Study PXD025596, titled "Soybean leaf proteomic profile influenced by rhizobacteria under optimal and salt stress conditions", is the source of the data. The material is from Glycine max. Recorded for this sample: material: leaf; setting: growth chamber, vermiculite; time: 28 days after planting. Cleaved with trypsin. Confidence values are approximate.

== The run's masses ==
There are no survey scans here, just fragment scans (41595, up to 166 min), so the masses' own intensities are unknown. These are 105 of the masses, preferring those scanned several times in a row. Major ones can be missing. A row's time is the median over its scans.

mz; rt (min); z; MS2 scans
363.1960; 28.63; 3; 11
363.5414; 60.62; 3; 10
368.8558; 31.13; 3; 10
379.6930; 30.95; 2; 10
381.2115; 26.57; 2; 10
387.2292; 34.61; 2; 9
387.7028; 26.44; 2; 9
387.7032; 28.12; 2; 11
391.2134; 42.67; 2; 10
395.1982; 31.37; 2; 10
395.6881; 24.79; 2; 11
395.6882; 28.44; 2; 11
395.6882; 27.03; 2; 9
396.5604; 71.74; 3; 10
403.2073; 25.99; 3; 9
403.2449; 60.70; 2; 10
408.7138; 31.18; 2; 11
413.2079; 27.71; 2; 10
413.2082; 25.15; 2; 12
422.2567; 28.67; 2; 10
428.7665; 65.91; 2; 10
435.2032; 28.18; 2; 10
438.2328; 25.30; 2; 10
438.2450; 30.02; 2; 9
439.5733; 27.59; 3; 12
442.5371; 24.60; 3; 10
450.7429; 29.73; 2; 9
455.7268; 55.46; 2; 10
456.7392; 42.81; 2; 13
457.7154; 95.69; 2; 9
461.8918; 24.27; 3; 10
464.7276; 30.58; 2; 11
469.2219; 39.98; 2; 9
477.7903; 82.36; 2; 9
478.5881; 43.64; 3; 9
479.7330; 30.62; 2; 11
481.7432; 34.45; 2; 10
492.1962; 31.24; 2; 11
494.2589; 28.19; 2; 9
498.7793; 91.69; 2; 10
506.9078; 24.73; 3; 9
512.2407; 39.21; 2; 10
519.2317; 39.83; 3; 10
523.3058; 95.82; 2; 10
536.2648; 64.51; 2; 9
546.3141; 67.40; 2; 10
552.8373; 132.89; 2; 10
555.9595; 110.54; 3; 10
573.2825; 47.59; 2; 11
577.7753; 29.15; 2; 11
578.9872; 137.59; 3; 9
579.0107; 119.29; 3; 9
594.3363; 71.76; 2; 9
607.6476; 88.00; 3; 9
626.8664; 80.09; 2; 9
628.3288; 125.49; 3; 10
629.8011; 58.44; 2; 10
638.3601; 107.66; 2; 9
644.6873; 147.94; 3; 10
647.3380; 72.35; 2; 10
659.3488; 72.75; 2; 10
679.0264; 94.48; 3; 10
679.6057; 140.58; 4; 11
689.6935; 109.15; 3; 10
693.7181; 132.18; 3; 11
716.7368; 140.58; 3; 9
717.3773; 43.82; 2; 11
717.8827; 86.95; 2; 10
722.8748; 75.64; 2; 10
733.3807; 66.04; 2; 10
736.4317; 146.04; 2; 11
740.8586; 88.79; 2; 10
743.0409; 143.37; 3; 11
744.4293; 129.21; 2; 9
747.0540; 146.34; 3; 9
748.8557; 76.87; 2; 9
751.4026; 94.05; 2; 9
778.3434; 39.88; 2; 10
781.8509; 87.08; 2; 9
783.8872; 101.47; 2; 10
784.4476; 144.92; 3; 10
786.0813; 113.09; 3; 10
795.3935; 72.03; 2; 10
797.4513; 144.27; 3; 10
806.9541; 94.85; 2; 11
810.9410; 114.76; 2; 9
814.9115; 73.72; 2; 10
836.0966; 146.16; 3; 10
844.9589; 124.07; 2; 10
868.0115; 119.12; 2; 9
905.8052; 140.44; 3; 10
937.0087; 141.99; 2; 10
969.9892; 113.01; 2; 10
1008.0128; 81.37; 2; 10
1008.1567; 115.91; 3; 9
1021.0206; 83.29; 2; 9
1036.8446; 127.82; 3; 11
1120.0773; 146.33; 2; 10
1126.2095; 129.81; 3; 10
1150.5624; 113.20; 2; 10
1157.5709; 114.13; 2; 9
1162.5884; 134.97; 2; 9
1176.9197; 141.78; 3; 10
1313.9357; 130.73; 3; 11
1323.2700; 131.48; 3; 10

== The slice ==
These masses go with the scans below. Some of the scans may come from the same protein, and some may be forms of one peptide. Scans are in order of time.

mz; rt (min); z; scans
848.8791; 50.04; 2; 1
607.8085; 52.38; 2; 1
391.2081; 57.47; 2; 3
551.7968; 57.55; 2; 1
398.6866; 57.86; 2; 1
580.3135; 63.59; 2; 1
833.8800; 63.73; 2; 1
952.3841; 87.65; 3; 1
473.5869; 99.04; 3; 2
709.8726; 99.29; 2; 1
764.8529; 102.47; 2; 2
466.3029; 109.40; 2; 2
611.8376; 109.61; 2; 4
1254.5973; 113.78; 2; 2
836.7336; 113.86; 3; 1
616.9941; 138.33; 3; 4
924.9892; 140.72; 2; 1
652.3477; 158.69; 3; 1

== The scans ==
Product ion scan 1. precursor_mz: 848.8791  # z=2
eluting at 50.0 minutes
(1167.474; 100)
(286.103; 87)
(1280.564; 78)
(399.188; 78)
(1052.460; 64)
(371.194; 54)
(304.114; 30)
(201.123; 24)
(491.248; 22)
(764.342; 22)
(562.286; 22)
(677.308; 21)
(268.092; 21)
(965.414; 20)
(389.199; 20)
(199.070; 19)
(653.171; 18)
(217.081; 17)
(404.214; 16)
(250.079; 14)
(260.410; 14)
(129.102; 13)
Possible sequences:
1. ESSIIDSNSSDASQEK	confident, 99%
Protein: AMP-dependent synthetase/ligase domain-containing protein (LOC100782583, K7LRX9)
Annotation:
(1167.474; 100) = y11
(286.103; 87) = b3-18
(1280.564; 78) = y12
(399.188; 78) = b4-18
(1052.460; 64) = y10
(371.194; 54) = n/a
(304.114; 30) = b3
(201.123; 24) = internal-SI
(491.248; 22) = y4
(764.342; 22) = y7
(562.286; 22) = y5
(677.308; 21) = y6
(268.092; 21) = n/a
(965.414; 20) = y9
(389.199; 20) = n/a
(199.070; 19) = b2-18
(653.171; 18) = n/a
(217.081; 17) = b2
(404.214; 16) = y3
(250.079; 14) = n/a
(260.410; 14) = n/a
(129.102; 13) = y1-18

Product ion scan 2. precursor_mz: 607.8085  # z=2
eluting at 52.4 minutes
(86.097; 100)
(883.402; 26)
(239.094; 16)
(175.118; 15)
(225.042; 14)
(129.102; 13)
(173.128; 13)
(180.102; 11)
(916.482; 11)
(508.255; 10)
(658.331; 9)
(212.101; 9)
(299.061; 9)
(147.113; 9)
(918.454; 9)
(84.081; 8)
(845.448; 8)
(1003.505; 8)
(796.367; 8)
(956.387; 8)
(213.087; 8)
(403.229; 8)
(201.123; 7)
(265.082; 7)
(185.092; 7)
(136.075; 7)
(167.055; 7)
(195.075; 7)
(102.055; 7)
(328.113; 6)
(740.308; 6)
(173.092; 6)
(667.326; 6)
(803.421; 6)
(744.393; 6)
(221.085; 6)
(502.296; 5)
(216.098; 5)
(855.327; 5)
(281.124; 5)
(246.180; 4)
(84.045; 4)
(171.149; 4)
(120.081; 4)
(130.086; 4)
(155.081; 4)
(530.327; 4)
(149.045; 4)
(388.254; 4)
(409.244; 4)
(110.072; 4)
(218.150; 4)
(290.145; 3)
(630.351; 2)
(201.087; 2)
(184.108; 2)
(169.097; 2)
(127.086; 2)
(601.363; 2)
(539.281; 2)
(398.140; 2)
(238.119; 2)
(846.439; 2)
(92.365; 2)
Possible sequences:
1. NPSATNQVLDR	confident, 99%
Protein: AMP-dependent synthetase/ligase domain-containing protein (LOC100782583, K7LRX9)
Annotation:
(86.097; 100) = imm L/I
(883.402; 26) = n/a
(239.094; 16) = n/a
(175.118; 15) = y1
(225.042; 14) = n/a
(129.102; 13) = n/a
(173.128; 13) = n/a
(180.102; 11) = n/a
(916.482; 11) = y8
(508.255; 10) = n/a
(658.331; 9) = n/a
(212.101; 9) = b2
(299.061; 9) = n/a
(147.113; 9) = n/a
(918.454; 9) = n/a
(84.081; 8) = n/a
(845.448; 8) = y7
(1003.505; 8) = y9
(796.367; 8) = n/a
(956.387; 8) = n/a
(213.087; 8) = n/a
(403.229; 8) = y3
(201.123; 7) = n/a
(265.082; 7) = n/a
(185.092; 7) = n/a
(136.075; 7) = n/a
(167.055; 7) = n/a
(195.075; 7) = b2-17
(102.055; 7) = n/a
(328.113; 6) = n/a
(740.308; 6) = n/a
(173.092; 6) = n/a
(667.326; 6) = n/a
(803.421; 6) = n/a
(744.393; 6) = y6
(221.085; 6) = n/a
(502.296; 5) = y4
(216.098; 5) = n/a
(855.327; 5) = n/a
(281.124; 5) = b3-18
(246.180; 4) = n/a
(84.045; 4) = imm Q-17
(171.149; 4) = n/a
(120.081; 4) = n/a
(130.086; 4) = n/a
(155.081; 4) = n/a
(530.327; 4) = n/a
(149.045; 4) = n/a
(388.254; 4) = n/a
(409.244; 4) = n/a
(110.072; 4) = n/a
(218.150; 4) = n/a
(290.145; 3) = y2
(630.351; 2) = y5
(201.087; 2) = n/a
(184.108; 2) = a2
(169.097; 2) = n/a
(127.086; 2) = n/a
(601.363; 2) = n/a
(539.281; 2) = n/a
(398.140; 2) = n/a
(238.119; 2) = n/a
(846.439; 2) = n/a
(92.365; 2) = n/a

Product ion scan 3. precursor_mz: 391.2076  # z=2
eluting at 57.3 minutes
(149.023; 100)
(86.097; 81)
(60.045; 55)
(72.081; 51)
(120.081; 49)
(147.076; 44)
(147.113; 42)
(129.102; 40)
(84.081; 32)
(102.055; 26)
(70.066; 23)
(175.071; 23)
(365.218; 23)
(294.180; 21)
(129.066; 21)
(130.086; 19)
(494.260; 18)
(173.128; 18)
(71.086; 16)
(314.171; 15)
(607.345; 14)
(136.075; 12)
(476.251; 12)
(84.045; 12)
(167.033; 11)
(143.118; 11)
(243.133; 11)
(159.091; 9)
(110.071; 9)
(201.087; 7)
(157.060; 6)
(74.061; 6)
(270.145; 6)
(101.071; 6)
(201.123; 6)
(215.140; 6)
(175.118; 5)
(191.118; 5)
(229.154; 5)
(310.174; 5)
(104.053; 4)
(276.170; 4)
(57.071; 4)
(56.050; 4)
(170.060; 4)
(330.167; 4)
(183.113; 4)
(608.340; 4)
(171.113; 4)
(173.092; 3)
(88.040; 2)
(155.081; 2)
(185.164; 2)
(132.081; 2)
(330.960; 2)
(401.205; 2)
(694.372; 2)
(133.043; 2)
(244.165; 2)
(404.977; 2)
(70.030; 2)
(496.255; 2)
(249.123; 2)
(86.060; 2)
Possible sequences:
1. SSLEAFK	confident, 99%
Protein: a variant or close relative of ADP/ATP translocase (LOC100789942, I1MJN2)
Annotation:
(149.023; 100) = n/a
(86.097; 81) = imm L/I
(60.045; 55) = a1
(72.081; 51) = n/a
(120.081; 49) = imm F
(147.076; 44) = a2
(147.113; 42) = y1
(129.102; 40) = y1-18
(84.081; 32) = imm K-17
(102.055; 26) = imm E
(70.066; 23) = n/a
(175.071; 23) = b2
(365.218; 23) = y3
(294.180; 21) = y2
(129.066; 21) = n/a
(130.086; 19) = y1-17
(494.260; 18) = y4
(173.128; 18) = internal-SL-28
(71.086; 16) = n/a
(314.171; 15) = internal-LEA
(607.345; 14) = y5
(136.075; 12) = n/a
(476.251; 12) = y4-18
(84.045; 12) = imm E-18
(167.033; 11) = n/a
(143.118; 11) = n/a
(243.133; 11) = internal-LE
(159.091; 9) = n/a
(110.071; 9) = n/a
(201.087; 7) = internal-EA
(157.060; 6) = b2-18
(74.061; 6) = n/a
(270.145; 6) = b3-18
(101.071; 6) = n/a
(201.123; 6) = internal-SL
(215.140; 6) = internal-LE-28
(175.118; 5) = n/a
(191.118; 5) = n/a
(229.154; 5) = n/a
(310.174; 5) = n/a
(104.053; 4) = n/a
(276.170; 4) = y2-18
(57.071; 4) = n/a
(56.050; 4) = n/a
(170.060; 4) = n/a
(330.167; 4) = internal-SLE
(183.113; 4) = internal-SL-18
(608.340; 4) = n/a
(171.113; 4) = n/a
(173.092; 3) = internal-EA-28
(88.040; 2) = n/a
(155.081; 2) = n/a
(185.164; 2) = n/a
(132.081; 2) = n/a
(330.960; 2) = n/a
(401.205; 2) = internal-SLEA
(694.372; 2) = y6
(133.043; 2) = n/a
(244.165; 2) = n/a
(404.977; 2) = n/a
(70.030; 2) = n/a
(496.255; 2) = n/a
(249.123; 2) = n/a
(86.060; 2) = n/a

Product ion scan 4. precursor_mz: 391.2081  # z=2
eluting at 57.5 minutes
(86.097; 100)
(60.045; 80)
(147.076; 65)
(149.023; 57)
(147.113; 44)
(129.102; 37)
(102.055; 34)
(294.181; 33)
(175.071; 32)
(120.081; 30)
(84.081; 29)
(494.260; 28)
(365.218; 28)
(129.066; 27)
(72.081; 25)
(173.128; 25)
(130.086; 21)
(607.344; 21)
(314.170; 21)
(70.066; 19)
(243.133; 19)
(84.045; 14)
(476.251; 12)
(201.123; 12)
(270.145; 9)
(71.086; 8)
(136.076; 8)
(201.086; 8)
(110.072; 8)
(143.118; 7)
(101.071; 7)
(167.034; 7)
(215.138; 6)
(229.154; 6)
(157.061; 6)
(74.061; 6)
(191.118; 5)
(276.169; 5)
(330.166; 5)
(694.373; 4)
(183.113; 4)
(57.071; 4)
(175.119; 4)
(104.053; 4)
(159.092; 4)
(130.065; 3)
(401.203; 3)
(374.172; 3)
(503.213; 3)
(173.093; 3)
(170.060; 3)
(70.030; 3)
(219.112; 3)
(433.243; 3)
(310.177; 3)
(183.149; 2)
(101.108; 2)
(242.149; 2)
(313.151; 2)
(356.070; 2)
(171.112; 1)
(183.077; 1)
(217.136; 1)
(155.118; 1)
The same precursor as scan 3 and at about the same time. Shared peaks include that scan's b2, y1, y2, y3, y4, y5 and y6.
Possible sequences:
1. SSLEAFK	confident, 99%
Protein: a variant or close relative of ADP/ATP translocase (LOC100789942, I1MJN2)
Annotation:
(86.097; 100) = imm L/I
(60.045; 80) = a1
(147.076; 65) = a2
(149.023; 57) = n/a
(147.113; 44) = y1
(129.102; 37) = y1-18
(102.055; 34) = imm E
(294.181; 33) = y2
(175.071; 32) = b2
(120.081; 30) = imm F
(84.081; 29) = imm K-17
(494.260; 28) = y4
(365.218; 28) = y3
(129.066; 27) = n/a
(72.081; 25) = n/a
(173.128; 25) = internal-SL-28
(130.086; 21) = y1-17
(607.344; 21) = y5
(314.170; 21) = internal-LEA
(70.066; 19) = n/a
(243.133; 19) = internal-LE
(84.045; 14) = imm E-18
(476.251; 12) = y4-18
(201.123; 12) = internal-SL
(270.145; 9) = b3-18
(71.086; 8) = n/a
(136.076; 8) = n/a
(201.086; 8) = internal-EA
(110.072; 8) = n/a
(143.118; 7) = n/a
(101.071; 7) = n/a
(167.034; 7) = n/a
(215.138; 6) = internal-LE-28
(229.154; 6) = n/a
(157.061; 6) = b2-18
(74.061; 6) = n/a
(191.118; 5) = internal-AF-28
(276.169; 5) = y2-18
(330.166; 5) = internal-SLE
(694.373; 4) = y6
(183.113; 4) = internal-SL-18
(57.071; 4) = n/a
(175.119; 4) = n/a
(104.053; 4) = n/a
(159.092; 4) = n/a
(130.065; 3) = n/a
(401.203; 3) = internal-SLEA
(374.172; 3) = n/a
(503.213; 3) = n/a
(173.093; 3) = internal-EA-28
(170.060; 3) = n/a
(70.030; 3) = n/a
(219.112; 3) = internal-AF
(433.243; 3) = n/a
(310.177; 3) = n/a
(183.149; 2) = n/a
(101.108; 2) = imm K
(242.149; 2) = n/a
(313.151; 2) = n/a
(356.070; 2) = n/a
(171.112; 1) = n/a
(183.077; 1) = internal-EA-18
(217.136; 1) = n/a
(155.118; 1) = n/a

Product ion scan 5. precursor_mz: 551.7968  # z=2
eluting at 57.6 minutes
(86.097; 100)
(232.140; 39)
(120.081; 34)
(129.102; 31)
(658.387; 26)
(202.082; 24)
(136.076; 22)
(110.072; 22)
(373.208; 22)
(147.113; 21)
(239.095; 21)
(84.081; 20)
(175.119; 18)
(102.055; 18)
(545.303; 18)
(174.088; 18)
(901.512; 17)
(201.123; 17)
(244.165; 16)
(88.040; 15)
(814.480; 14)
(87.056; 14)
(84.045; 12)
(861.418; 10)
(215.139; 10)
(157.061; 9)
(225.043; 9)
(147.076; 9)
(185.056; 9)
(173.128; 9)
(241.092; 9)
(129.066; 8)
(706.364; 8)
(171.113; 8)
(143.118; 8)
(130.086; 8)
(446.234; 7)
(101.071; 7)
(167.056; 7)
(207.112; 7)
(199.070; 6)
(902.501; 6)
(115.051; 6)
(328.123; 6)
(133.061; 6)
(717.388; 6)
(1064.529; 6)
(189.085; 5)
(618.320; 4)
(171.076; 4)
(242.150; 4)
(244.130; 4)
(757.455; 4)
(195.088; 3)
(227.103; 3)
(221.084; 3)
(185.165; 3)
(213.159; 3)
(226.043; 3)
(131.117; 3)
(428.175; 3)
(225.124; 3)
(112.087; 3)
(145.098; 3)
Possible sequences:
1. NSSGVIVVDGR	confident, 99%
Protein: AMP-dependent synthetase/ligase domain-containing protein (LOC100782583, K7LRX9)
Annotation:
(86.097; 100) = imm L/I
(232.140; 39) = y2
(120.081; 34) = n/a
(129.102; 31) = n/a
(658.387; 26) = y6
(202.082; 24) = b2
(136.076; 22) = n/a
(110.072; 22) = n/a
(373.208; 22) = n/a
(147.113; 21) = n/a
(239.095; 21) = n/a
(84.081; 20) = n/a
(175.119; 18) = y1
(102.055; 18) = n/a
(545.303; 18) = y5
(174.088; 18) = a2
(901.512; 17) = y9
(201.123; 17) = n/a
(244.165; 16) = n/a
(88.040; 15) = imm D
(814.480; 14) = y8
(87.056; 14) = a1
(84.045; 12) = n/a
(861.418; 10) = n/a
(215.139; 10) = n/a
(157.061; 9) = n/a
(225.043; 9) = n/a
(147.076; 9) = n/a
(185.056; 9) = b2-17
(173.128; 9) = n/a
(241.092; 9) = n/a
(129.066; 8) = n/a
(706.364; 8) = n/a
(171.113; 8) = n/a
(143.118; 8) = n/a
(130.086; 8) = n/a
(446.234; 7) = y4
(101.071; 7) = n/a
(167.056; 7) = n/a
(207.112; 7) = n/a
(199.070; 6) = n/a
(902.501; 6) = n/a
(115.051; 6) = n/a
(328.123; 6) = b4-18
(133.061; 6) = n/a
(717.388; 6) = n/a
(1064.529; 6) = n/a
(189.085; 5) = n/a
(618.320; 4) = n/a
(171.076; 4) = n/a
(242.150; 4) = n/a
(244.130; 4) = internal-SGV
(757.455; 4) = y7
(195.088; 3) = n/a
(227.103; 3) = n/a
(221.084; 3) = n/a
(185.165; 3) = n/a
(213.159; 3) = n/a
(226.043; 3) = n/a
(131.117; 3) = n/a
(428.175; 3) = b5-17
(225.124; 3) = n/a
(112.087; 3) = imm R-17
(145.098; 3) = n/a

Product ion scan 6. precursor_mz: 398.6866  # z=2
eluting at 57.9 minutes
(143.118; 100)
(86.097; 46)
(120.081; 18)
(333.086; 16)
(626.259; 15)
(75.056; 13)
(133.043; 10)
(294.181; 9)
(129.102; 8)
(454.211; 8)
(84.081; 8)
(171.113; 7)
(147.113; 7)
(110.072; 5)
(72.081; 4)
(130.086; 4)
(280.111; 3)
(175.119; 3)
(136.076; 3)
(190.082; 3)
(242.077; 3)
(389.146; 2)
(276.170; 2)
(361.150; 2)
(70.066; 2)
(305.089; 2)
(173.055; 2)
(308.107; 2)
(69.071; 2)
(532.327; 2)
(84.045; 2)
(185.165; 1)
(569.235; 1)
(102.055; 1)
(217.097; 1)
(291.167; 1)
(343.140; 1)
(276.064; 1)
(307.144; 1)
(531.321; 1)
Possible sequences:
1. GIGDC(+57.02)FK	confident, 99%
Protein: ADP/ATP translocase (LOC100789942, I1MJN2)
Annotation:
(143.118; 100) = a2
(86.097; 46) = imm L/I
(120.081; 18) = imm F
(333.086; 16) = internal-GDC(+57.02)
(626.259; 15) = y5
(75.056; 13) = n/a
(133.043; 10) = imm C(cam)
(294.181; 9) = y2
(129.102; 8) = y1-18
(454.211; 8) = y3
(84.081; 8) = imm K-17
(171.113; 7) = b2
(147.113; 7) = y1
(110.072; 5) = n/a
(72.081; 4) = n/a
(130.086; 4) = y1-17
(280.111; 3) = internal-C(+57.02)F-28
(175.119; 3) = n/a
(136.076; 3) = n/a
(190.082; 3) = n/a
(242.077; 3) = n/a
(389.146; 2) = n/a
(276.170; 2) = y2-18
(361.150; 2) = n/a
(70.066; 2) = n/a
(305.089; 2) = n/a
(173.055; 2) = internal-GD
(308.107; 2) = internal-C(+57.02)F
(69.071; 2) = n/a
(532.327; 2) = n/a
(84.045; 2) = n/a
(185.165; 1) = n/a
(569.235; 1) = y4
(102.055; 1) = n/a
(217.097; 1) = n/a
(291.167; 1) = n/a
(343.140; 1) = n/a
(276.064; 1) = internal-DC(+57.02)
(307.144; 1) = n/a
(531.321; 1) = n/a

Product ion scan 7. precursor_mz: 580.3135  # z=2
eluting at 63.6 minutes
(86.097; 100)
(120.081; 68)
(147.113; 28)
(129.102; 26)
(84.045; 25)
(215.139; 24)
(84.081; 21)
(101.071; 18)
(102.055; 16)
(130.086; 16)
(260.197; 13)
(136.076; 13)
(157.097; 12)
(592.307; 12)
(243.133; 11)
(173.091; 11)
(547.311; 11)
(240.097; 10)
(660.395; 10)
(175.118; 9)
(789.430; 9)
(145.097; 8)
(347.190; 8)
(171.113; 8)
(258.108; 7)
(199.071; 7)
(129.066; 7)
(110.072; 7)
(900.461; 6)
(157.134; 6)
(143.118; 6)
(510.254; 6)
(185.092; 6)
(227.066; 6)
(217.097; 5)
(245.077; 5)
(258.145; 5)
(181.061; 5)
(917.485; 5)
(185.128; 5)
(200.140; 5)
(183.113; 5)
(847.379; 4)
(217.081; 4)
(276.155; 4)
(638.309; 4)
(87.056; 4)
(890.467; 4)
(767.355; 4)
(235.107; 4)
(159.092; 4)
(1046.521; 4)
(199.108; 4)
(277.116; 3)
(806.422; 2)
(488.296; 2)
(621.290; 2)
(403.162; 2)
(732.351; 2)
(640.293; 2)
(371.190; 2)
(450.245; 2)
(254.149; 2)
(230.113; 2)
Possible sequences:
1. IEQELGTEIK	confident, 99%
Protein: RNA helicase (LOC100800861, I1KID0)
Annotation:
(86.097; 100) = imm L/I
(120.081; 68) = n/a
(147.113; 28) = y1
(129.102; 26) = y1-18
(84.045; 25) = imm E-18
(215.139; 24) = a2
(84.081; 21) = imm K-17
(101.071; 18) = imm Q
(102.055; 16) = imm E
(130.086; 16) = y1-17
(260.197; 13) = y2
(136.076; 13) = n/a
(157.097; 12) = n/a
(592.307; 12) = n/a
(243.133; 11) = b2
(173.091; 11) = n/a
(547.311; 11) = y5
(240.097; 10) = n/a
(660.395; 10) = y6
(175.118; 9) = n/a
(789.430; 9) = y7
(145.097; 8) = n/a
(347.190; 8) = n/a
(171.113; 8) = n/a
(258.108; 7) = n/a
(199.071; 7) = n/a
(129.066; 7) = n/a
(110.072; 7) = n/a
(900.461; 6) = y8-17
(157.134; 6) = n/a
(143.118; 6) = n/a
(510.254; 6) = n/a
(185.092; 6) = n/a
(227.066; 6) = n/a
(217.097; 5) = n/a
(245.077; 5) = n/a
(258.145; 5) = n/a
(181.061; 5) = n/a
(917.485; 5) = y8
(185.128; 5) = n/a
(200.140; 5) = n/a
(183.113; 5) = n/a
(847.379; 4) = n/a
(217.081; 4) = n/a
(276.155; 4) = n/a
(638.309; 4) = n/a
(87.056; 4) = n/a
(890.467; 4) = n/a
(767.355; 4) = n/a
(235.107; 4) = n/a
(159.092; 4) = n/a
(1046.521; 4) = y9
(199.108; 4) = n/a
(277.116; 3) = n/a
(806.422; 2) = n/a
(488.296; 2) = n/a
(621.290; 2) = n/a
(403.162; 2) = n/a
(732.351; 2) = n/a
(640.293; 2) = n/a
(371.190; 2) = b3
(450.245; 2) = y8-18^2
(254.149; 2) = n/a
(230.113; 2) = n/a

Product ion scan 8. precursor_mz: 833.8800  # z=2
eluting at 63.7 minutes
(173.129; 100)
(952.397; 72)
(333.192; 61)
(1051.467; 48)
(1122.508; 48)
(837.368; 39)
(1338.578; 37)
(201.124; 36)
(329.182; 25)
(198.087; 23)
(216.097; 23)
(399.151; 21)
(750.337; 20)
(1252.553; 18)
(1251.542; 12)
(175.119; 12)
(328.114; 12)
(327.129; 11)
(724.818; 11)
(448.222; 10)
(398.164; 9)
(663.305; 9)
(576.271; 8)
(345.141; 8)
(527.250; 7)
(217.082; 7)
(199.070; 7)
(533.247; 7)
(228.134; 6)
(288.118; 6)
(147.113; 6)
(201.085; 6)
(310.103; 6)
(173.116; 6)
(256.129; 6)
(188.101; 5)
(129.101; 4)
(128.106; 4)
Possible sequences:
1. TVQSEAVDSSSQDWK	confident, 99%
Protein: RNA helicase (LOC100800861, I1KID0)
Annotation:
(173.129; 100) = a2
(952.397; 72) = y8
(333.192; 61) = y2
(1051.467; 48) = y9
(1122.508; 48) = y10
(837.368; 39) = y7
(1338.578; 37) = y12
(201.124; 36) = b2
(329.182; 25) = b3
(198.087; 23) = internal-QS-18
(216.097; 23) = internal-QS
(399.151; 21) = n/a
(750.337; 20) = y6
(1252.553; 18) = y11+i
(1251.542; 12) = y11
(175.119; 12) = n/a
(328.114; 12) = n/a
(327.129; 11) = internal-QSE-18
(724.818; 11) = y13-18^2
(448.222; 10) = y3
(398.164; 9) = n/a
(663.305; 9) = y5
(576.271; 8) = y4
(345.141; 8) = internal-QSE
(527.250; 7) = b5-18
(217.082; 7) = internal-SE
(199.070; 7) = internal-SE-18
(533.247; 7) = n/a
(228.134; 6) = internal-VQ
(288.118; 6) = internal-SEA
(147.113; 6) = y1
(201.085; 6) = internal-EA
(310.103; 6) = n/a
(173.116; 6) = n/a
(256.129; 6) = n/a
(188.101; 5) = internal-QS-28
(129.101; 4) = y1-18
(128.106; 4) = n/a

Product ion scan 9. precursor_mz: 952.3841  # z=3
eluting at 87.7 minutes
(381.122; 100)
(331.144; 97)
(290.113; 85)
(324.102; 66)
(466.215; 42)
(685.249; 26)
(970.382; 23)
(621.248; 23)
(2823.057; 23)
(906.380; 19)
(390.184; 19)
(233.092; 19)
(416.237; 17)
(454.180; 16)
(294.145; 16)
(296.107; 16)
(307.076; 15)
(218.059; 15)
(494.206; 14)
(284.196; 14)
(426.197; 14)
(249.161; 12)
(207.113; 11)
Possible sequences:
1. YC(+57.02)GLLYSGC(+57.02)PGERPC(+57.02)DGLDAC(+57.02)C(+57.02)M(+15.99)K	probable, 90%
Protein: phospholipase A2 (LOC100797904, C6TCD8)
Annotation:
(381.122; 100) = b3
(331.144; 97) = internal-C(+57.02)GL
(290.113; 85) = n/a
(324.102; 66) = b2
(466.215; 42) = a4
(685.249; 26) = y5
(970.382; 23) = y8
(621.248; 23) = y5-64
(2823.057; 23) = n/a
(906.380; 19) = y8-64
(390.184; 19) = y3-64
(233.092; 19) = n/a
(416.237; 17) = n/a
(454.180; 16) = y3
(294.145; 16) = y2
(296.107; 16) = a2
(307.076; 15) = n/a
(218.059; 15) = n/a
(494.206; 14) = b4
(284.196; 14) = internal-GLL
(426.197; 14) = n/a
(249.161; 12) = n/a
(207.113; 11) = n/a

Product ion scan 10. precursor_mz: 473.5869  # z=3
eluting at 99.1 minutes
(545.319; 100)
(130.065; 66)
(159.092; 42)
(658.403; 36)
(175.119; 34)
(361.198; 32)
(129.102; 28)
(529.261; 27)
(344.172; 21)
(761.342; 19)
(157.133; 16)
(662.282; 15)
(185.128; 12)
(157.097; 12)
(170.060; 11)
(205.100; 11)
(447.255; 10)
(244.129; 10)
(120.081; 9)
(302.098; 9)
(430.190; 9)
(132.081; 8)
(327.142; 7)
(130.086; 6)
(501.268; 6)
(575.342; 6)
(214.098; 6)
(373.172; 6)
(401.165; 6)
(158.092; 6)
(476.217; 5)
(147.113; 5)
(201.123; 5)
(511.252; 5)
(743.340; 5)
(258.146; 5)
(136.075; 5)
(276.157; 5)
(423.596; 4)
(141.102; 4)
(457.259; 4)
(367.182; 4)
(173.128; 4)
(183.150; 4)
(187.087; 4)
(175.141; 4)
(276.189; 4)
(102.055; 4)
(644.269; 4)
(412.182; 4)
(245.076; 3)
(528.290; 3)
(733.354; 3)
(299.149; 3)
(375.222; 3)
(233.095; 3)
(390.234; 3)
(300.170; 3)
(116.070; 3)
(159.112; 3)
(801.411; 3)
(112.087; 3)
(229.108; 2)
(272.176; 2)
Possible sequences:
1. TMKDEGVIALWR	confident, 99%
Protein: a variant or close relative of ADP/ATP translocase (LOC100789942, I1MJN2)
Annotation:
(545.319; 100) = y4
(130.065; 66) = n/a
(159.092; 42) = imm W
(658.403; 36) = y5
(175.119; 34) = y1
(361.198; 32) = y2
(129.102; 28) = internal-GV-28
(529.261; 27) = n/a
(344.172; 21) = y2-17
(761.342; 19) = b7
(157.133; 16) = internal-IA-28
(662.282; 15) = b6
(185.128; 12) = internal-IA
(157.097; 12) = internal-GV
(170.060; 11) = n/a
(205.100; 11) = a2
(447.255; 10) = n/a
(244.129; 10) = internal-KD
(120.081; 9) = n/a
(302.098; 9) = internal-DEG
(430.190; 9) = internal-KDEG
(132.081; 8) = n/a
(327.142; 7) = n/a
(130.086; 6) = n/a
(501.268; 6) = n/a
(575.342; 6) = n/a
(214.098; 6) = n/a
(373.172; 6) = internal-KDE
(401.165; 6) = internal-DEGV
(158.092; 6) = y1-17
(476.217; 5) = b4
(147.113; 5) = n/a
(201.123; 5) = n/a
(511.252; 5) = n/a
(743.340; 5) = b7-18
(258.146; 5) = n/a
(136.075; 5) = n/a
(276.157; 5) = n/a
(423.596; 4) = n/a
(141.102; 4) = n/a
(457.259; 4) = y3-17
(367.182; 4) = n/a
(173.128; 4) = n/a
(183.150; 4) = n/a
(187.087; 4) = n/a
(175.141; 4) = n/a
(276.189; 4) = n/a
(102.055; 4) = imm E
(644.269; 4) = b6-18
(412.182; 4) = n/a
(245.076; 3) = internal-DE
(528.290; 3) = y4-17
(733.354; 3) = a7
(299.149; 3) = n/a
(375.222; 3) = n/a
(233.095; 3) = b2
(390.234; 3) = n/a
(300.170; 3) = internal-LW
(116.070; 3) = n/a
(159.112; 3) = n/a
(801.411; 3) = n/a
(112.087; 3) = imm R-17
(229.108; 2) = n/a
(272.176; 2) = internal-LW-28

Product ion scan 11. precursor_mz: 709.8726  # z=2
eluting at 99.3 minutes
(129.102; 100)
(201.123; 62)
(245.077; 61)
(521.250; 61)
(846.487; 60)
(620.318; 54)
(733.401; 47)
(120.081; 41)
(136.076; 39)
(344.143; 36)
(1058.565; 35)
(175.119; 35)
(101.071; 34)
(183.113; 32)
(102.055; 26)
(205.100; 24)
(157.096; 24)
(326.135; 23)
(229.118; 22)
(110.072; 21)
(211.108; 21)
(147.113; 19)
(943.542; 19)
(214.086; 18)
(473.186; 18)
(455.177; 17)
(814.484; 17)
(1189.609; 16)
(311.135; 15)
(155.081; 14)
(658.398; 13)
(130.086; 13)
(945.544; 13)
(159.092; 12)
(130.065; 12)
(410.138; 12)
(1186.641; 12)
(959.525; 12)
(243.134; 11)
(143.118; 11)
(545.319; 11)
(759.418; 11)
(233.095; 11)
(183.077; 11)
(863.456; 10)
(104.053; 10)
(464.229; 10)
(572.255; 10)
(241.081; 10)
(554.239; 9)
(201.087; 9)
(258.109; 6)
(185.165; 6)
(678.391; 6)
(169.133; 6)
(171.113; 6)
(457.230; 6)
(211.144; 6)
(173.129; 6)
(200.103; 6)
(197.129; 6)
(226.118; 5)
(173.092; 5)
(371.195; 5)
Possible sequences:
1. EVDEVLLVGGMTR isolated at M+1	probable, 90%
2. TMKDEGVIALWR	unlikely, 5%
Annotation (first sequence):
(129.102; 100) = internal-VG-28
(201.123; 62) = a2
(245.077; 61) = internal-DE
(521.250; 61) = y5
(846.487; 60) = y8
(620.318; 54) = y6
(733.401; 47) = y7
(120.081; 41) = n/a
(136.076; 39) = n/a
(344.143; 36) = b3
(1058.565; 35) = n/a
(175.119; 35) = y1
(101.071; 34) = n/a
(183.113; 32) = n/a
(102.055; 26) = a1
(205.100; 24) = internal-MT-28
(157.096; 24) = internal-VG
(326.135; 23) = b3-18
(229.118; 22) = b2
(110.072; 21) = n/a
(211.108; 21) = b2-18
(147.113; 19) = n/a
(943.542; 19) = n/a
(214.086; 18) = n/a
(473.186; 18) = b4
(455.177; 17) = b4-18
(814.484; 17) = n/a
(1189.609; 16) = y11
(311.135; 15) = n/a
(155.081; 14) = n/a
(658.398; 13) = n/a
(130.086; 13) = n/a
(945.544; 13) = y9
(159.092; 12) = n/a
(130.065; 12) = n/a
(410.138; 12) = n/a
(1186.641; 12) = n/a
(959.525; 12) = n/a
(243.134; 11) = n/a
(143.118; 11) = n/a
(545.319; 11) = n/a
(759.418; 11) = n/a
(233.095; 11) = internal-MT
(183.077; 11) = n/a
(863.456; 10) = n/a
(104.053; 10) = imm M
(464.229; 10) = y4
(572.255; 10) = b5
(241.081; 10) = n/a
(554.239; 9) = b5-18
(201.087; 9) = n/a
(258.109; 6) = n/a
(185.165; 6) = n/a
(678.391; 6) = n/a
(169.133; 6) = n/a
(171.113; 6) = n/a
(457.230; 6) = internal-DEVL
(211.144; 6) = n/a
(173.129; 6) = n/a
(200.103; 6) = n/a
(197.129; 6) = n/a
(226.118; 5) = n/a
(173.092; 5) = n/a
(371.195; 5) = n/a

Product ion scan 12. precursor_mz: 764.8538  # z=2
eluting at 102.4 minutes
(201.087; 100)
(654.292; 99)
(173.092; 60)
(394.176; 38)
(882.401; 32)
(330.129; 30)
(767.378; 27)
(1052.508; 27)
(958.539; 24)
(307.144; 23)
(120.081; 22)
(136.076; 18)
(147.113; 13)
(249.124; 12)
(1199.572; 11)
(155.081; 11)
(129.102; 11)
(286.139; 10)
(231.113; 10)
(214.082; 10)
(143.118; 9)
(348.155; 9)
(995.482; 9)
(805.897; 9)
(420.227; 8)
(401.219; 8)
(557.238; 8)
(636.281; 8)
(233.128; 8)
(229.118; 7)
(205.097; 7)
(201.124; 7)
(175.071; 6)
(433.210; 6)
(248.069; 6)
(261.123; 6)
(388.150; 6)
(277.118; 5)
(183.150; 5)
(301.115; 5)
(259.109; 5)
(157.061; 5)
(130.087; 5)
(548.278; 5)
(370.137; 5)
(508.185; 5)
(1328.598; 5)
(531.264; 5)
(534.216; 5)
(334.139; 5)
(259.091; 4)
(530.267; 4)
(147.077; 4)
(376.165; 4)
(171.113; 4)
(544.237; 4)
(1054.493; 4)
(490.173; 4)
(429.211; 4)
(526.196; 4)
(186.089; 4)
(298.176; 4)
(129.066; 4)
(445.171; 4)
Possible sequences:
1. AEEFGIDLPYSC(+57.02)K	confident, 99%
Protein: Ferredoxin (LOC100500372, C6T1J0)
Annotation:
(201.087; 100) = b2
(654.292; 99) = y5
(173.092; 60) = a2
(394.176; 38) = y3
(882.401; 32) = y7
(330.129; 30) = b3
(767.378; 27) = y6
(1052.508; 27) = y9
(958.539; 24) = n/a
(307.144; 23) = y2
(120.081; 22) = imm F
(136.076; 18) = imm Y
(147.113; 13) = y1
(249.124; 12) = internal-EF-28
(1199.572; 11) = y10
(155.081; 11) = n/a
(129.102; 11) = y1-18
(286.139; 10) = internal-GID
(231.113; 10) = n/a
(214.082; 10) = n/a
(143.118; 9) = internal-GI-28
(348.155; 9) = internal-PYS
(995.482; 9) = y8
(805.897; 9) = n/a
(420.227; 8) = n/a
(401.219; 8) = n/a
(557.238; 8) = y4
(636.281; 8) = y5-18
(233.128; 8) = internal-PY-28
(229.118; 7) = internal-ID
(205.097; 7) = internal-FG
(201.124; 7) = internal-ID-28
(175.071; 6) = n/a
(433.210; 6) = internal-FGID
(248.069; 6) = internal-SC(+57.02)
(261.123; 6) = internal-PY
(388.150; 6) = n/a
(277.118; 5) = internal-EF
(183.150; 5) = n/a
(301.115; 5) = n/a
(259.109; 5) = internal-EF-18
(157.061; 5) = n/a
(130.087; 5) = y1-17
(548.278; 5) = n/a
(370.137; 5) = n/a
(508.185; 5) = internal-PYSC(+57.02)
(1328.598; 5) = n/a
(531.264; 5) = n/a
(534.216; 5) = b5
(334.139; 5) = internal-EFG
(259.091; 4) = internal-EE
(530.267; 4) = n/a
(147.077; 4) = n/a
(376.165; 4) = y3-18
(171.113; 4) = internal-GI
(544.237; 4) = n/a
(1054.493; 4) = n/a
(490.173; 4) = n/a
(429.211; 4) = n/a
(526.196; 4) = n/a
(186.089; 4) = n/a
(298.176; 4) = n/a
(129.066; 4) = n/a
(445.171; 4) = n/a

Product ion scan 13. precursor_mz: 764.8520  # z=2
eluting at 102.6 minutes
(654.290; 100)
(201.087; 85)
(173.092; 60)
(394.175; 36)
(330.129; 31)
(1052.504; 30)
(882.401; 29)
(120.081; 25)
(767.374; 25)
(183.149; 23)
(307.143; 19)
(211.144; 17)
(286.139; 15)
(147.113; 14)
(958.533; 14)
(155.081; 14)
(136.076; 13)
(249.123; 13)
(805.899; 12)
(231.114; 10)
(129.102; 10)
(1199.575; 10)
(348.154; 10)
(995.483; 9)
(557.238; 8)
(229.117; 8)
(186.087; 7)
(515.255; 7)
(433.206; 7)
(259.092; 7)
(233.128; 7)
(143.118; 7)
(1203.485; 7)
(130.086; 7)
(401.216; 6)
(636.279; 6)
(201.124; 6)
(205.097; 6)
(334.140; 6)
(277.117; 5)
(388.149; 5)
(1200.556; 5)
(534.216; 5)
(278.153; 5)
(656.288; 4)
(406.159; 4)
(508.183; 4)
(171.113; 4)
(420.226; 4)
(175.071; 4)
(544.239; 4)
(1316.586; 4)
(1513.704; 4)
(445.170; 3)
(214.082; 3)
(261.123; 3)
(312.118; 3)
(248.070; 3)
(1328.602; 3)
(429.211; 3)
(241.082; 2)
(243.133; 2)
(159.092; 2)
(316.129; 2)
Same precursor as scan 12 and at about the same time. The peaks in common include scan 12's y3, y4, y5, y6, y7, y8, y9 and y10.
Possible sequences:
1. AEEFGIDLPYSC(+57.02)K	confident, 99%
Protein: Ferredoxin (LOC100500372, C6T1J0)
Annotation:
(654.290; 100) = y5
(201.087; 85) = b2
(173.092; 60) = a2
(394.175; 36) = y3
(330.129; 31) = b3
(1052.504; 30) = y9
(882.401; 29) = y7
(120.081; 25) = imm F
(767.374; 25) = y6
(183.149; 23) = internal-LP-28
(307.143; 19) = y2
(211.144; 17) = internal-LP
(286.139; 15) = internal-GID
(147.113; 14) = y1
(958.533; 14) = n/a
(155.081; 14) = n/a
(136.076; 13) = imm Y
(249.123; 13) = internal-EF-28
(805.899; 12) = n/a
(231.114; 10) = n/a
(129.102; 10) = y1-18
(1199.575; 10) = y10
(348.154; 10) = internal-PYS
(995.483; 9) = y8
(557.238; 8) = y4
(229.117; 8) = internal-ID
(186.087; 7) = n/a
(515.255; 7) = n/a
(433.206; 7) = internal-FGID
(259.092; 7) = internal-EE
(233.128; 7) = internal-PY-28
(143.118; 7) = internal-GI-28
(1203.485; 7) = n/a
(130.086; 7) = y1-17
(401.216; 6) = n/a
(636.279; 6) = y5-18
(201.124; 6) = internal-ID-28
(205.097; 6) = internal-FG
(334.140; 6) = internal-EFG
(277.117; 5) = internal-EF
(388.149; 5) = internal-EEF-18
(1200.556; 5) = n/a
(534.216; 5) = b5
(278.153; 5) = n/a
(656.288; 4) = n/a
(406.159; 4) = internal-EEF
(508.183; 4) = internal-PYSC(+57.02)
(171.113; 4) = internal-GI
(420.226; 4) = n/a
(175.071; 4) = n/a
(544.239; 4) = n/a
(1316.586; 4) = n/a
(1513.704; 4) = n/a
(445.170; 3) = n/a
(214.082; 3) = n/a
(261.123; 3) = internal-PY
(312.118; 3) = b3-18
(248.070; 3) = internal-SC(+57.02)
(1328.602; 3) = n/a
(429.211; 3) = n/a
(241.082; 2) = internal-EE-18
(243.133; 2) = n/a
(159.092; 2) = n/a
(316.129; 2) = internal-EFG-18

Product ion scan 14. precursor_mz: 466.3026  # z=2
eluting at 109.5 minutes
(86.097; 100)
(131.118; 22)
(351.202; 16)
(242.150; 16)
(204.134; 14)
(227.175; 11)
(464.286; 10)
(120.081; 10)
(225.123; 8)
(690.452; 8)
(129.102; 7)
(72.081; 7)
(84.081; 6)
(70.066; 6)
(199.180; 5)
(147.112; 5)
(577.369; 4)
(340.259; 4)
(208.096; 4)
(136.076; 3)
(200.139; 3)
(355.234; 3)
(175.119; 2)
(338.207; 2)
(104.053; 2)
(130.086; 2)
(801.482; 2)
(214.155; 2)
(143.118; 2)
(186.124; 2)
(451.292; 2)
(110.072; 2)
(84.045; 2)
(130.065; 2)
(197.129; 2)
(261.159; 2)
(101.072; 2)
Possible sequences:
1. LQLILFGK	confident, 99%
Protein: a variant or close relative of ADP/ATP translocase (LOC100789942, I1MJN2)
Annotation:
(86.097; 100) = imm L/I
(131.118; 22) = n/a
(351.202; 16) = y3
(242.150; 16) = b2
(204.134; 14) = y2
(227.175; 11) = internal-LI
(464.286; 10) = y4
(120.081; 10) = imm F
(225.123; 8) = b2-17
(690.452; 8) = y6
(129.102; 7) = y1-18
(72.081; 7) = n/a
(84.081; 6) = imm K-17
(70.066; 6) = n/a
(199.180; 5) = internal-LI-28
(147.112; 5) = y1
(577.369; 4) = y5
(340.259; 4) = internal-LIL
(208.096; 4) = n/a
(136.076; 3) = n/a
(200.139; 3) = n/a
(355.234; 3) = b3
(175.119; 2) = n/a
(338.207; 2) = b3-17
(104.053; 2) = n/a
(130.086; 2) = y1-17
(801.482; 2) = y7-17
(214.155; 2) = a2
(143.118; 2) = n/a
(186.124; 2) = y2-18
(451.292; 2) = b4-17
(110.072; 2) = n/a
(84.045; 2) = imm Q-17
(130.065; 2) = n/a
(197.129; 2) = n/a
(261.159; 2) = internal-LF
(101.072; 2) = imm Q

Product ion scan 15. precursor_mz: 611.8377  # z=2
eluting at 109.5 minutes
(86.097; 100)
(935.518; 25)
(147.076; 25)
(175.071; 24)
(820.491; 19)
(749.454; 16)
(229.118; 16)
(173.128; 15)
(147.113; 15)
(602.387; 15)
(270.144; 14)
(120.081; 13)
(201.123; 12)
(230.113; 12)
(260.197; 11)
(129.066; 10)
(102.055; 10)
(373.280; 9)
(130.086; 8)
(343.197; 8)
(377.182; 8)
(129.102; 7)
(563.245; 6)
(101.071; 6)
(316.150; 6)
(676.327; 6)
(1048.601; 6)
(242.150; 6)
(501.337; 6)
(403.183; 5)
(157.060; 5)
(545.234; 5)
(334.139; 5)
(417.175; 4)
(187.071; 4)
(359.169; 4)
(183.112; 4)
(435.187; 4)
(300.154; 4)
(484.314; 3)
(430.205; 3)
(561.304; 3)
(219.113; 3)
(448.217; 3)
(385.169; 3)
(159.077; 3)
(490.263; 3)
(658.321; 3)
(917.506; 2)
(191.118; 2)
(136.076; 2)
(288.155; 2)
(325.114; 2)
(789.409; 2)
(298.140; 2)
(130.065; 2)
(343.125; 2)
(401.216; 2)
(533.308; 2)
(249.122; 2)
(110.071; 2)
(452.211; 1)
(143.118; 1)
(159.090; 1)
Possible sequences:
1. SSLDAFTQILK	confident, 99%
Protein: ADP/ATP translocase (LOC100789942, I1MJN2)
Annotation:
(86.097; 100) = imm L/I
(935.518; 25) = y8
(147.076; 25) = a2
(175.071; 24) = b2
(820.491; 19) = y7
(749.454; 16) = y6
(229.118; 16) = internal-LD
(173.128; 15) = internal-SL-28
(147.113; 15) = y1
(602.387; 15) = y5
(270.144; 14) = b3-18
(120.081; 13) = imm F
(201.123; 12) = internal-SL
(230.113; 12) = internal-TQ
(260.197; 11) = y2
(129.066; 10) = n/a
(102.055; 10) = n/a
(373.280; 9) = y3
(130.086; 8) = y1-17
(343.197; 8) = internal-TQI
(377.182; 8) = internal-FTQ
(129.102; 7) = y1-18
(563.245; 6) = n/a
(101.071; 6) = imm Q
(316.150; 6) = internal-SLD
(676.327; 6) = n/a
(1048.601; 6) = y9
(242.150; 6) = internal-QI
(501.337; 6) = y4
(403.183; 5) = b4
(157.060; 5) = b2-18
(545.234; 5) = n/a
(334.139; 5) = internal-DAF
(417.175; 4) = n/a
(187.071; 4) = internal-DA
(359.169; 4) = internal-FTQ-18
(183.112; 4) = internal-SL-18
(435.187; 4) = internal-DAFT
(300.154; 4) = internal-LDA
(484.314; 3) = y4-17
(430.205; 3) = n/a
(561.304; 3) = n/a
(219.113; 3) = internal-AF
(448.217; 3) = internal-AFTQ
(385.169; 3) = b4-18
(159.077; 3) = internal-DA-28
(490.263; 3) = internal-FTQI
(658.321; 3) = n/a
(917.506; 2) = y8-18
(191.118; 2) = internal-AF-28
(136.076; 2) = n/a
(288.155; 2) = b3
(325.114; 2) = n/a
(789.409; 2) = n/a
(298.140; 2) = internal-SLD-18
(130.065; 2) = n/a
(343.125; 2) = n/a
(401.216; 2) = n/a
(533.308; 2) = n/a
(249.122; 2) = internal-FT
(110.071; 2) = n/a
(452.211; 1) = n/a
(143.118; 1) = n/a
(159.090; 1) = n/a

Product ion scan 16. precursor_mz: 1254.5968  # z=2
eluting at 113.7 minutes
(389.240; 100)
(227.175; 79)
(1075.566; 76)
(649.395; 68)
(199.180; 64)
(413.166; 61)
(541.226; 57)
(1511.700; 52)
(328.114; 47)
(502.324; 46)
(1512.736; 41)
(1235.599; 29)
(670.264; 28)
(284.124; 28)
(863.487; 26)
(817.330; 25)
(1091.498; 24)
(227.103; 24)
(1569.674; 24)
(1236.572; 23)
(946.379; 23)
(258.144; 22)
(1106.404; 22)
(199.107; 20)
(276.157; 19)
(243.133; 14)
Possible sequences:
1. LITPEGEQEFEC(+57.02)PDDVFILEK	probable, 90%
Protein: Ferredoxin (LOC100500372, C6T1J0)
Annotation:
(389.240; 100) = y3
(227.175; 79) = b2
(1075.566; 76) = y9
(649.395; 68) = y5
(199.180; 64) = a2
(413.166; 61) = internal-PEGE
(541.226; 57) = internal-PEGEQ
(1511.700; 52) = y12
(328.114; 47) = internal-PDD
(502.324; 46) = y4
(1512.736; 41) = n/a
(1235.599; 29) = y10
(670.264; 28) = internal-PEGEQE
(284.124; 28) = internal-PEG
(863.487; 26) = y7
(817.330; 25) = n/a
(1091.498; 24) = n/a
(227.103; 24) = internal-PE
(1569.674; 24) = n/a
(1236.572; 23) = n/a
(946.379; 23) = n/a
(258.144; 22) = y2-18
(1106.404; 22) = n/a
(199.107; 20) = internal-TP
(276.157; 19) = y2
(243.133; 14) = internal-LE

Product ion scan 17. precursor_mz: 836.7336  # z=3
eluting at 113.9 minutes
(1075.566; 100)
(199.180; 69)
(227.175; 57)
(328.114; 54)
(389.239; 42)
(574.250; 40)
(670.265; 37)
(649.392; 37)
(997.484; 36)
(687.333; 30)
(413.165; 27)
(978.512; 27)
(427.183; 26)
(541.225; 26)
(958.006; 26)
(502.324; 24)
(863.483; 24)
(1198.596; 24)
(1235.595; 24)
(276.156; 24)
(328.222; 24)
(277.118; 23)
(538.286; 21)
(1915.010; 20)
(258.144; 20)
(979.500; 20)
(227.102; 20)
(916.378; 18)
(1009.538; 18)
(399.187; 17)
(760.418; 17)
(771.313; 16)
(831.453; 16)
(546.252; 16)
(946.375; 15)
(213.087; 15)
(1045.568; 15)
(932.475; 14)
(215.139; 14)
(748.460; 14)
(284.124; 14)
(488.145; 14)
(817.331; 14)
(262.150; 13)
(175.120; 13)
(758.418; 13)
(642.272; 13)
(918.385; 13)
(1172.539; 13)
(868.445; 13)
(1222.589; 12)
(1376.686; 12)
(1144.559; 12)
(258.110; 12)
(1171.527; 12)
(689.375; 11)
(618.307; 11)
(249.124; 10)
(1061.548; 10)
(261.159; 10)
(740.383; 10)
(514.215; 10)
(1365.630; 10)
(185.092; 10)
The same neutral mass as scan 16, at another charge and at about the same time. Recurring here: that scan's b2, y2, y3, y4, y5, y7, y9 and y10.
Possible sequences:
1. LITPEGEQEFEC(+57.02)PDDVFILEK	confident, 99%
Protein: Ferredoxin (LOC100500372, C6T1J0)
Annotation:
(1075.566; 100) = y9
(199.180; 69) = a2
(227.175; 57) = b2
(328.114; 54) = internal-PDD
(389.239; 42) = y3
(574.250; 40) = internal-PDDVF
(670.265; 37) = internal-PEGEQE
(649.392; 37) = y5
(997.484; 36) = b9
(687.333; 30) = internal-PDDVFI
(413.165; 27) = internal-PEGE
(978.512; 27) = y8
(427.183; 26) = internal-PDDV
(541.225; 26) = internal-PEGEQ
(958.006; 26) = n/a
(502.324; 24) = y4
(863.483; 24) = y7
(1198.596; 24) = n/a
(1235.595; 24) = y10
(276.156; 24) = y2
(328.222; 24) = b3
(277.118; 23) = internal-EF
(538.286; 21) = y9^2
(1915.010; 20) = n/a
(258.144; 20) = y2-18
(979.500; 20) = n/a
(227.102; 20) = internal-PE
(916.378; 18) = n/a
(1009.538; 18) = n/a
(399.187; 17) = n/a
(760.418; 17) = n/a
(771.313; 16) = n/a
(831.453; 16) = n/a
(546.252; 16) = n/a
(946.375; 15) = n/a
(213.087; 15) = internal-PD
(1045.568; 15) = n/a
(932.475; 14) = n/a
(215.139; 14) = internal-IT
(748.460; 14) = y6
(284.124; 14) = internal-PEG
(488.145; 14) = internal-C(+57.02)PDD
(817.331; 14) = n/a
(262.150; 13) = n/a
(175.120; 13) = n/a
(758.418; 13) = n/a
(642.272; 13) = n/a
(918.385; 13) = n/a
(1172.539; 13) = n/a
(868.445; 13) = b8
(1222.589; 12) = n/a
(1376.686; 12) = n/a
(1144.559; 12) = b10
(258.110; 12) = internal-EQ
(1171.527; 12) = n/a
(689.375; 11) = n/a
(618.307; 11) = y10^2
(249.124; 10) = internal-EF-28
(1061.548; 10) = n/a
(261.159; 10) = internal-FI
(740.383; 10) = b7
(514.215; 10) = n/a
(1365.630; 10) = n/a
(185.092; 10) = internal-PD-28

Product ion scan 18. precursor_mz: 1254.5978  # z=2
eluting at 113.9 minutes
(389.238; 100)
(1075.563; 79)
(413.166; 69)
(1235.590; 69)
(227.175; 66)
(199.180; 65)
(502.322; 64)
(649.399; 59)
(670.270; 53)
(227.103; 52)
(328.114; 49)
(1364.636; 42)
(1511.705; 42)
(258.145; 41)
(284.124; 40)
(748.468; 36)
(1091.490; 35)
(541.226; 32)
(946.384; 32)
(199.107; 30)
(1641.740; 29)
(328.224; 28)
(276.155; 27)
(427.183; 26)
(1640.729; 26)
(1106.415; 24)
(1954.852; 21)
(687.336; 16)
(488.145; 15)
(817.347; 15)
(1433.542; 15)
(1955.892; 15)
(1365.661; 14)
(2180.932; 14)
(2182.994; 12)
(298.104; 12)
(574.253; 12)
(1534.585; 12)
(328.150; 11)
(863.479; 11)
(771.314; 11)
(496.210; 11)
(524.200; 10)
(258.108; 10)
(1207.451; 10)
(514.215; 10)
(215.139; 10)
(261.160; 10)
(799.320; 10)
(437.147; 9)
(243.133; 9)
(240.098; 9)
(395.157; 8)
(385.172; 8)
Same precursor as scan 16 and at about the same time. Shared peaks include that scan's y2, y3, y4, y5, y7, y9, y10 and y12.
Possible sequences:
1. LITPEGEQEFEC(+57.02)PDDVFILEK	confident, 99%
Protein: Ferredoxin (LOC100500372, C6T1J0)
Annotation:
(389.238; 100) = y3
(1075.563; 79) = y9
(413.166; 69) = internal-PEGE
(1235.590; 69) = y10
(227.175; 66) = b2
(199.180; 65) = a2
(502.322; 64) = y4
(649.399; 59) = y5
(670.270; 53) = internal-PEGEQE
(227.103; 52) = internal-PE
(328.114; 49) = internal-PDD
(1364.636; 42) = y11
(1511.705; 42) = y12
(258.145; 41) = y2-18
(284.124; 40) = internal-PEG
(748.468; 36) = y6
(1091.490; 35) = n/a
(541.226; 32) = internal-PEGEQ
(946.384; 32) = n/a
(199.107; 30) = internal-TP
(1641.740; 29) = y13+i
(328.224; 28) = b3
(276.155; 27) = y2
(427.183; 26) = internal-PDDV
(1640.729; 26) = y13
(1106.415; 24) = n/a
(1954.852; 21) = y16
(687.336; 16) = internal-PDDVFI
(488.145; 15) = internal-C(+57.02)PDD
(817.347; 15) = n/a
(1433.542; 15) = n/a
(1955.892; 15) = n/a
(1365.661; 14) = n/a
(2180.932; 14) = y18
(2182.994; 12) = n/a
(298.104; 12) = n/a
(574.253; 12) = internal-PDDVF
(1534.585; 12) = n/a
(328.150; 11) = internal-TPE
(863.479; 11) = y7
(771.314; 11) = n/a
(496.210; 11) = n/a
(524.200; 10) = n/a
(258.108; 10) = internal-EQ
(1207.451; 10) = n/a
(514.215; 10) = n/a
(215.139; 10) = internal-IT
(261.160; 10) = internal-FI
(799.320; 10) = n/a
(437.147; 9) = internal-FEC(+57.02)
(243.133; 9) = internal-LE
(240.098; 9) = internal-EQ-18
(395.157; 8) = n/a
(385.172; 8) = internal-TPEG

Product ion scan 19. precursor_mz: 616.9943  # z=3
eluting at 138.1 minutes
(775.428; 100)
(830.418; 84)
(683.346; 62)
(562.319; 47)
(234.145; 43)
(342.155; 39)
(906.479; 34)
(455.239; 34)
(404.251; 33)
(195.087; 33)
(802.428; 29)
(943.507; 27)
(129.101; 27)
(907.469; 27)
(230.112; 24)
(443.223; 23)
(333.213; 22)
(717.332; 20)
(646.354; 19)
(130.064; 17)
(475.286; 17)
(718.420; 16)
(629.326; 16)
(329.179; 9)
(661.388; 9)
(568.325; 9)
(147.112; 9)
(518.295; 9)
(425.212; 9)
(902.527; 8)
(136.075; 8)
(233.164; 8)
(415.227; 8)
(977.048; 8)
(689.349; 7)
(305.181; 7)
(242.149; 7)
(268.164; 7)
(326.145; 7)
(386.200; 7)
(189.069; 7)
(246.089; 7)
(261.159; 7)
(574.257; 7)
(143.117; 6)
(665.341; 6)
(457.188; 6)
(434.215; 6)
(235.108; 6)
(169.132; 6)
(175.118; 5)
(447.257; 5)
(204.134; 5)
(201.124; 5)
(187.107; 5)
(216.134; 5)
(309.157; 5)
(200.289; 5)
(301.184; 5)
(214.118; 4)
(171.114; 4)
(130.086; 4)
Possible sequences:
1. GHFLLDFLMGGVSAAVSK	possible, 50%
2. GHFLIDFLMGGVSAAVSK	possible, 50%
Protein: ADP/ATP translocase (LOC100789942, I1MJN2)
Annotation (first sequence):
(775.428; 100) = y9
(830.418; 84) = b7
(683.346; 62) = b6
(562.319; 47) = y6
(234.145; 43) = y2
(342.155; 39) = b3
(906.479; 34) = y10
(455.239; 34) = b4
(404.251; 33) = y4
(195.087; 33) = b2
(802.428; 29) = a7
(943.507; 27) = b8
(129.101; 27) = y1-18
(907.469; 27) = n/a
(230.112; 24) = internal-SAA
(443.223; 23) = n/a
(333.213; 22) = y3
(717.332; 20) = n/a
(646.354; 19) = n/a
(130.064; 17) = n/a
(475.286; 17) = y5
(718.420; 16) = n/a
(629.326; 16) = n/a
(329.179; 9) = internal-VSAA
(661.388; 9) = y7
(568.325; 9) = b5
(147.112; 9) = y1
(518.295; 9) = n/a
(425.212; 9) = n/a
(902.527; 8) = n/a
(136.075; 8) = n/a
(233.164; 8) = internal-FL-28
(415.227; 8) = n/a
(977.048; 8) = n/a
(689.349; 7) = y14-17^2
(305.181; 7) = n/a
(242.149; 7) = internal-AAV
(268.164; 7) = n/a
(326.145; 7) = n/a
(386.200; 7) = n/a
(189.069; 7) = internal-MG
(246.089; 7) = internal-MGG
(261.159; 7) = internal-FL
(574.257; 7) = n/a
(143.117; 6) = internal-AV-28
(665.341; 6) = b6-18
(457.188; 6) = n/a
(434.215; 6) = n/a
(235.108; 6) = n/a
(169.132; 6) = n/a
(175.118; 5) = n/a
(447.257; 5) = n/a
(204.134; 5) = n/a
(201.124; 5) = n/a
(187.107; 5) = internal-VS
(216.134; 5) = y2-18
(309.157; 5) = n/a
(200.289; 5) = n/a
(301.184; 5) = n/a
(214.118; 4) = internal-GGV
(171.114; 4) = internal-AV
(130.086; 4) = y1-17

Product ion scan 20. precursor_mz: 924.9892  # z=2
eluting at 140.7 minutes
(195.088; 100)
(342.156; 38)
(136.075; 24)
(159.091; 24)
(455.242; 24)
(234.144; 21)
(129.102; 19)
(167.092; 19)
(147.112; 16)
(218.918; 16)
Possible sequences:
1. GHFLLDFLMGGVSAAVSK	possible, 45%
2. GHFLIDFLMGGVSAAVSK	possible, 45%
Protein: ADP/ATP translocase (LOC100789942, I1MJN2)
Annotation (first sequence):
(195.088; 100) = b2
(342.156; 38) = b3
(136.075; 24) = n/a
(159.091; 24) = n/a
(455.242; 24) = b4
(234.144; 21) = y2
(129.102; 19) = y1-18
(167.092; 19) = a2
(147.112; 16) = y1
(218.918; 16) = n/a

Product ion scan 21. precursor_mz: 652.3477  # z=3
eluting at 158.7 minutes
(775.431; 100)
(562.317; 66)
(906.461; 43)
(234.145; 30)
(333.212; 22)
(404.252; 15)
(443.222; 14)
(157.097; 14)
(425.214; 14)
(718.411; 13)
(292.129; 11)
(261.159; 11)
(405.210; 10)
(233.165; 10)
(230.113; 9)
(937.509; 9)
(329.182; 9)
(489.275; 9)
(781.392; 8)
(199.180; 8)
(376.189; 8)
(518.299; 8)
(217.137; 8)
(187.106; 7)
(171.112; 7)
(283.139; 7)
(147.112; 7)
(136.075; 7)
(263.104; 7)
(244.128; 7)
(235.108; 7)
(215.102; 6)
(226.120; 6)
Possible sequences:
1. GVSGFLLDFLMGGVSAAVSK	confident, 99%
Protein: a variant or close relative of ADP/ATP translocase (LOC100789942, I1MJN2)
Annotation:
(775.431; 100) = y9
(562.317; 66) = y6
(906.461; 43) = y10
(234.145; 30) = y2
(333.212; 22) = y3
(404.252; 15) = y4
(443.222; 14) = n/a
(157.097; 14) = b2
(425.214; 14) = n/a
(718.411; 13) = y8
(292.129; 11) = internal-SGF
(261.159; 11) = internal-FL
(405.210; 10) = internal-SGFL
(233.165; 10) = internal-FL-28
(230.113; 9) = internal-SAA
(937.509; 9) = n/a
(329.182; 9) = internal-VSAA
(489.275; 9) = n/a
(781.392; 8) = n/a
(199.180; 8) = n/a
(376.189; 8) = internal-LDF
(518.299; 8) = n/a
(217.137; 8) = n/a
(187.106; 7) = internal-VS
(171.112; 7) = internal-AV
(283.139; 7) = b4-18
(147.112; 7) = y1
(136.075; 7) = n/a
(263.104; 7) = internal-DF
(244.128; 7) = b3
(235.108; 7) = internal-DF-28
(215.102; 6) = n/a
(226.120; 6) = b3-18

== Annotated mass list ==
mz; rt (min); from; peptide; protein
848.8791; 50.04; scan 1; ESSIIDSNSSDASQEK; AMP-dependent synthetase/ligase domain-containing protein (K7LRX9)
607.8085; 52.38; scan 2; NPSATNQVLDR; AMP-dependent synthetase/ligase domain-containing protein (K7LRX9)
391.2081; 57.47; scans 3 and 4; SSLEAFK; a variant or close relative of ADP/ATP translocase (I1MJN2)
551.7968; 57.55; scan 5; NSSGVIVVDGR; AMP-dependent synthetase/ligase domain-containing protein (K7LRX9)
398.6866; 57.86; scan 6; GIGDC(+57.02)FK; ADP/ATP translocase (I1MJN2)
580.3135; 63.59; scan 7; IEQELGTEIK; RNA helicase (I1KID0)
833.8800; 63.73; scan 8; TVQSEAVDSSSQDWK; RNA helicase (I1KID0)
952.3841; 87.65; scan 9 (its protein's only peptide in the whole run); YC(+57.02)GLLYSGC(+57.02)PGERPC(+57.02)DGLDAC(+57.02)C(+57.02)M(+15.99)K; phospholipase A2 (C6TCD8) (rests on one peptide)
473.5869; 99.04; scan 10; TMKDEGVIALWR; a variant or close relative of ADP/ATP translocase (I1MJN2)
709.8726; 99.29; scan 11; EVDEVLLVGGMTR isolated at M+1; -
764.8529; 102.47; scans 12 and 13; AEEFGIDLPYSC(+57.02)K; Ferredoxin (C6T1J0)
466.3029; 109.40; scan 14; LQLILFGK; a variant or close relative of ADP/ATP translocase (I1MJN2)
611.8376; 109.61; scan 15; SSLDAFTQILK; ADP/ATP translocase (I1MJN2)
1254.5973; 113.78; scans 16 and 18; LITPEGEQEFEC(+57.02)PDDVFILEK; Ferredoxin (C6T1J0)
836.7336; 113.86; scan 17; LITPEGEQEFEC(+57.02)PDDVFILEK; Ferredoxin (C6T1J0)
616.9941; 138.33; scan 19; GHFLLDFLMGGVSAAVSK (I or L uncertain); ADP/ATP translocase (I1MJN2)
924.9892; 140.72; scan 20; GHFLLDFLMGGVSAAVSK (I or L uncertain); ADP/ATP translocase (I1MJN2)
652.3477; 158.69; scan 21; GVSGFLLDFLMGGVSAAVSK; a variant or close relative of ADP/ATP translocase (I1MJN2)

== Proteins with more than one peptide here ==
- Scans 1, 2 and 5: 3 peptides of AMP-dependent synthetase/ligase domain-containing protein (LOC100782583, K7LRX9). These scans cover residues 543-553, 576-586 and 644-659 of its 720 residues.
- Scans 3, 4, 6, 10, 14, 15, 19, 20 and 21: 7 peptides of ADP/ATP translocase (LOC100789942, I1MJN2) or of its close relatives.
- Scans 7 and 8: 2 peptides of RNA helicase (LOC100800861, I1KID0). These scans cover residues 92-106 and 481-490 of its 503 residues.
- Scans 12, 13, 16, 17 and 18: 2 peptides of Ferredoxin (LOC100500372, C6T1J0). These scans cover residues 58-91 of its 147 residues.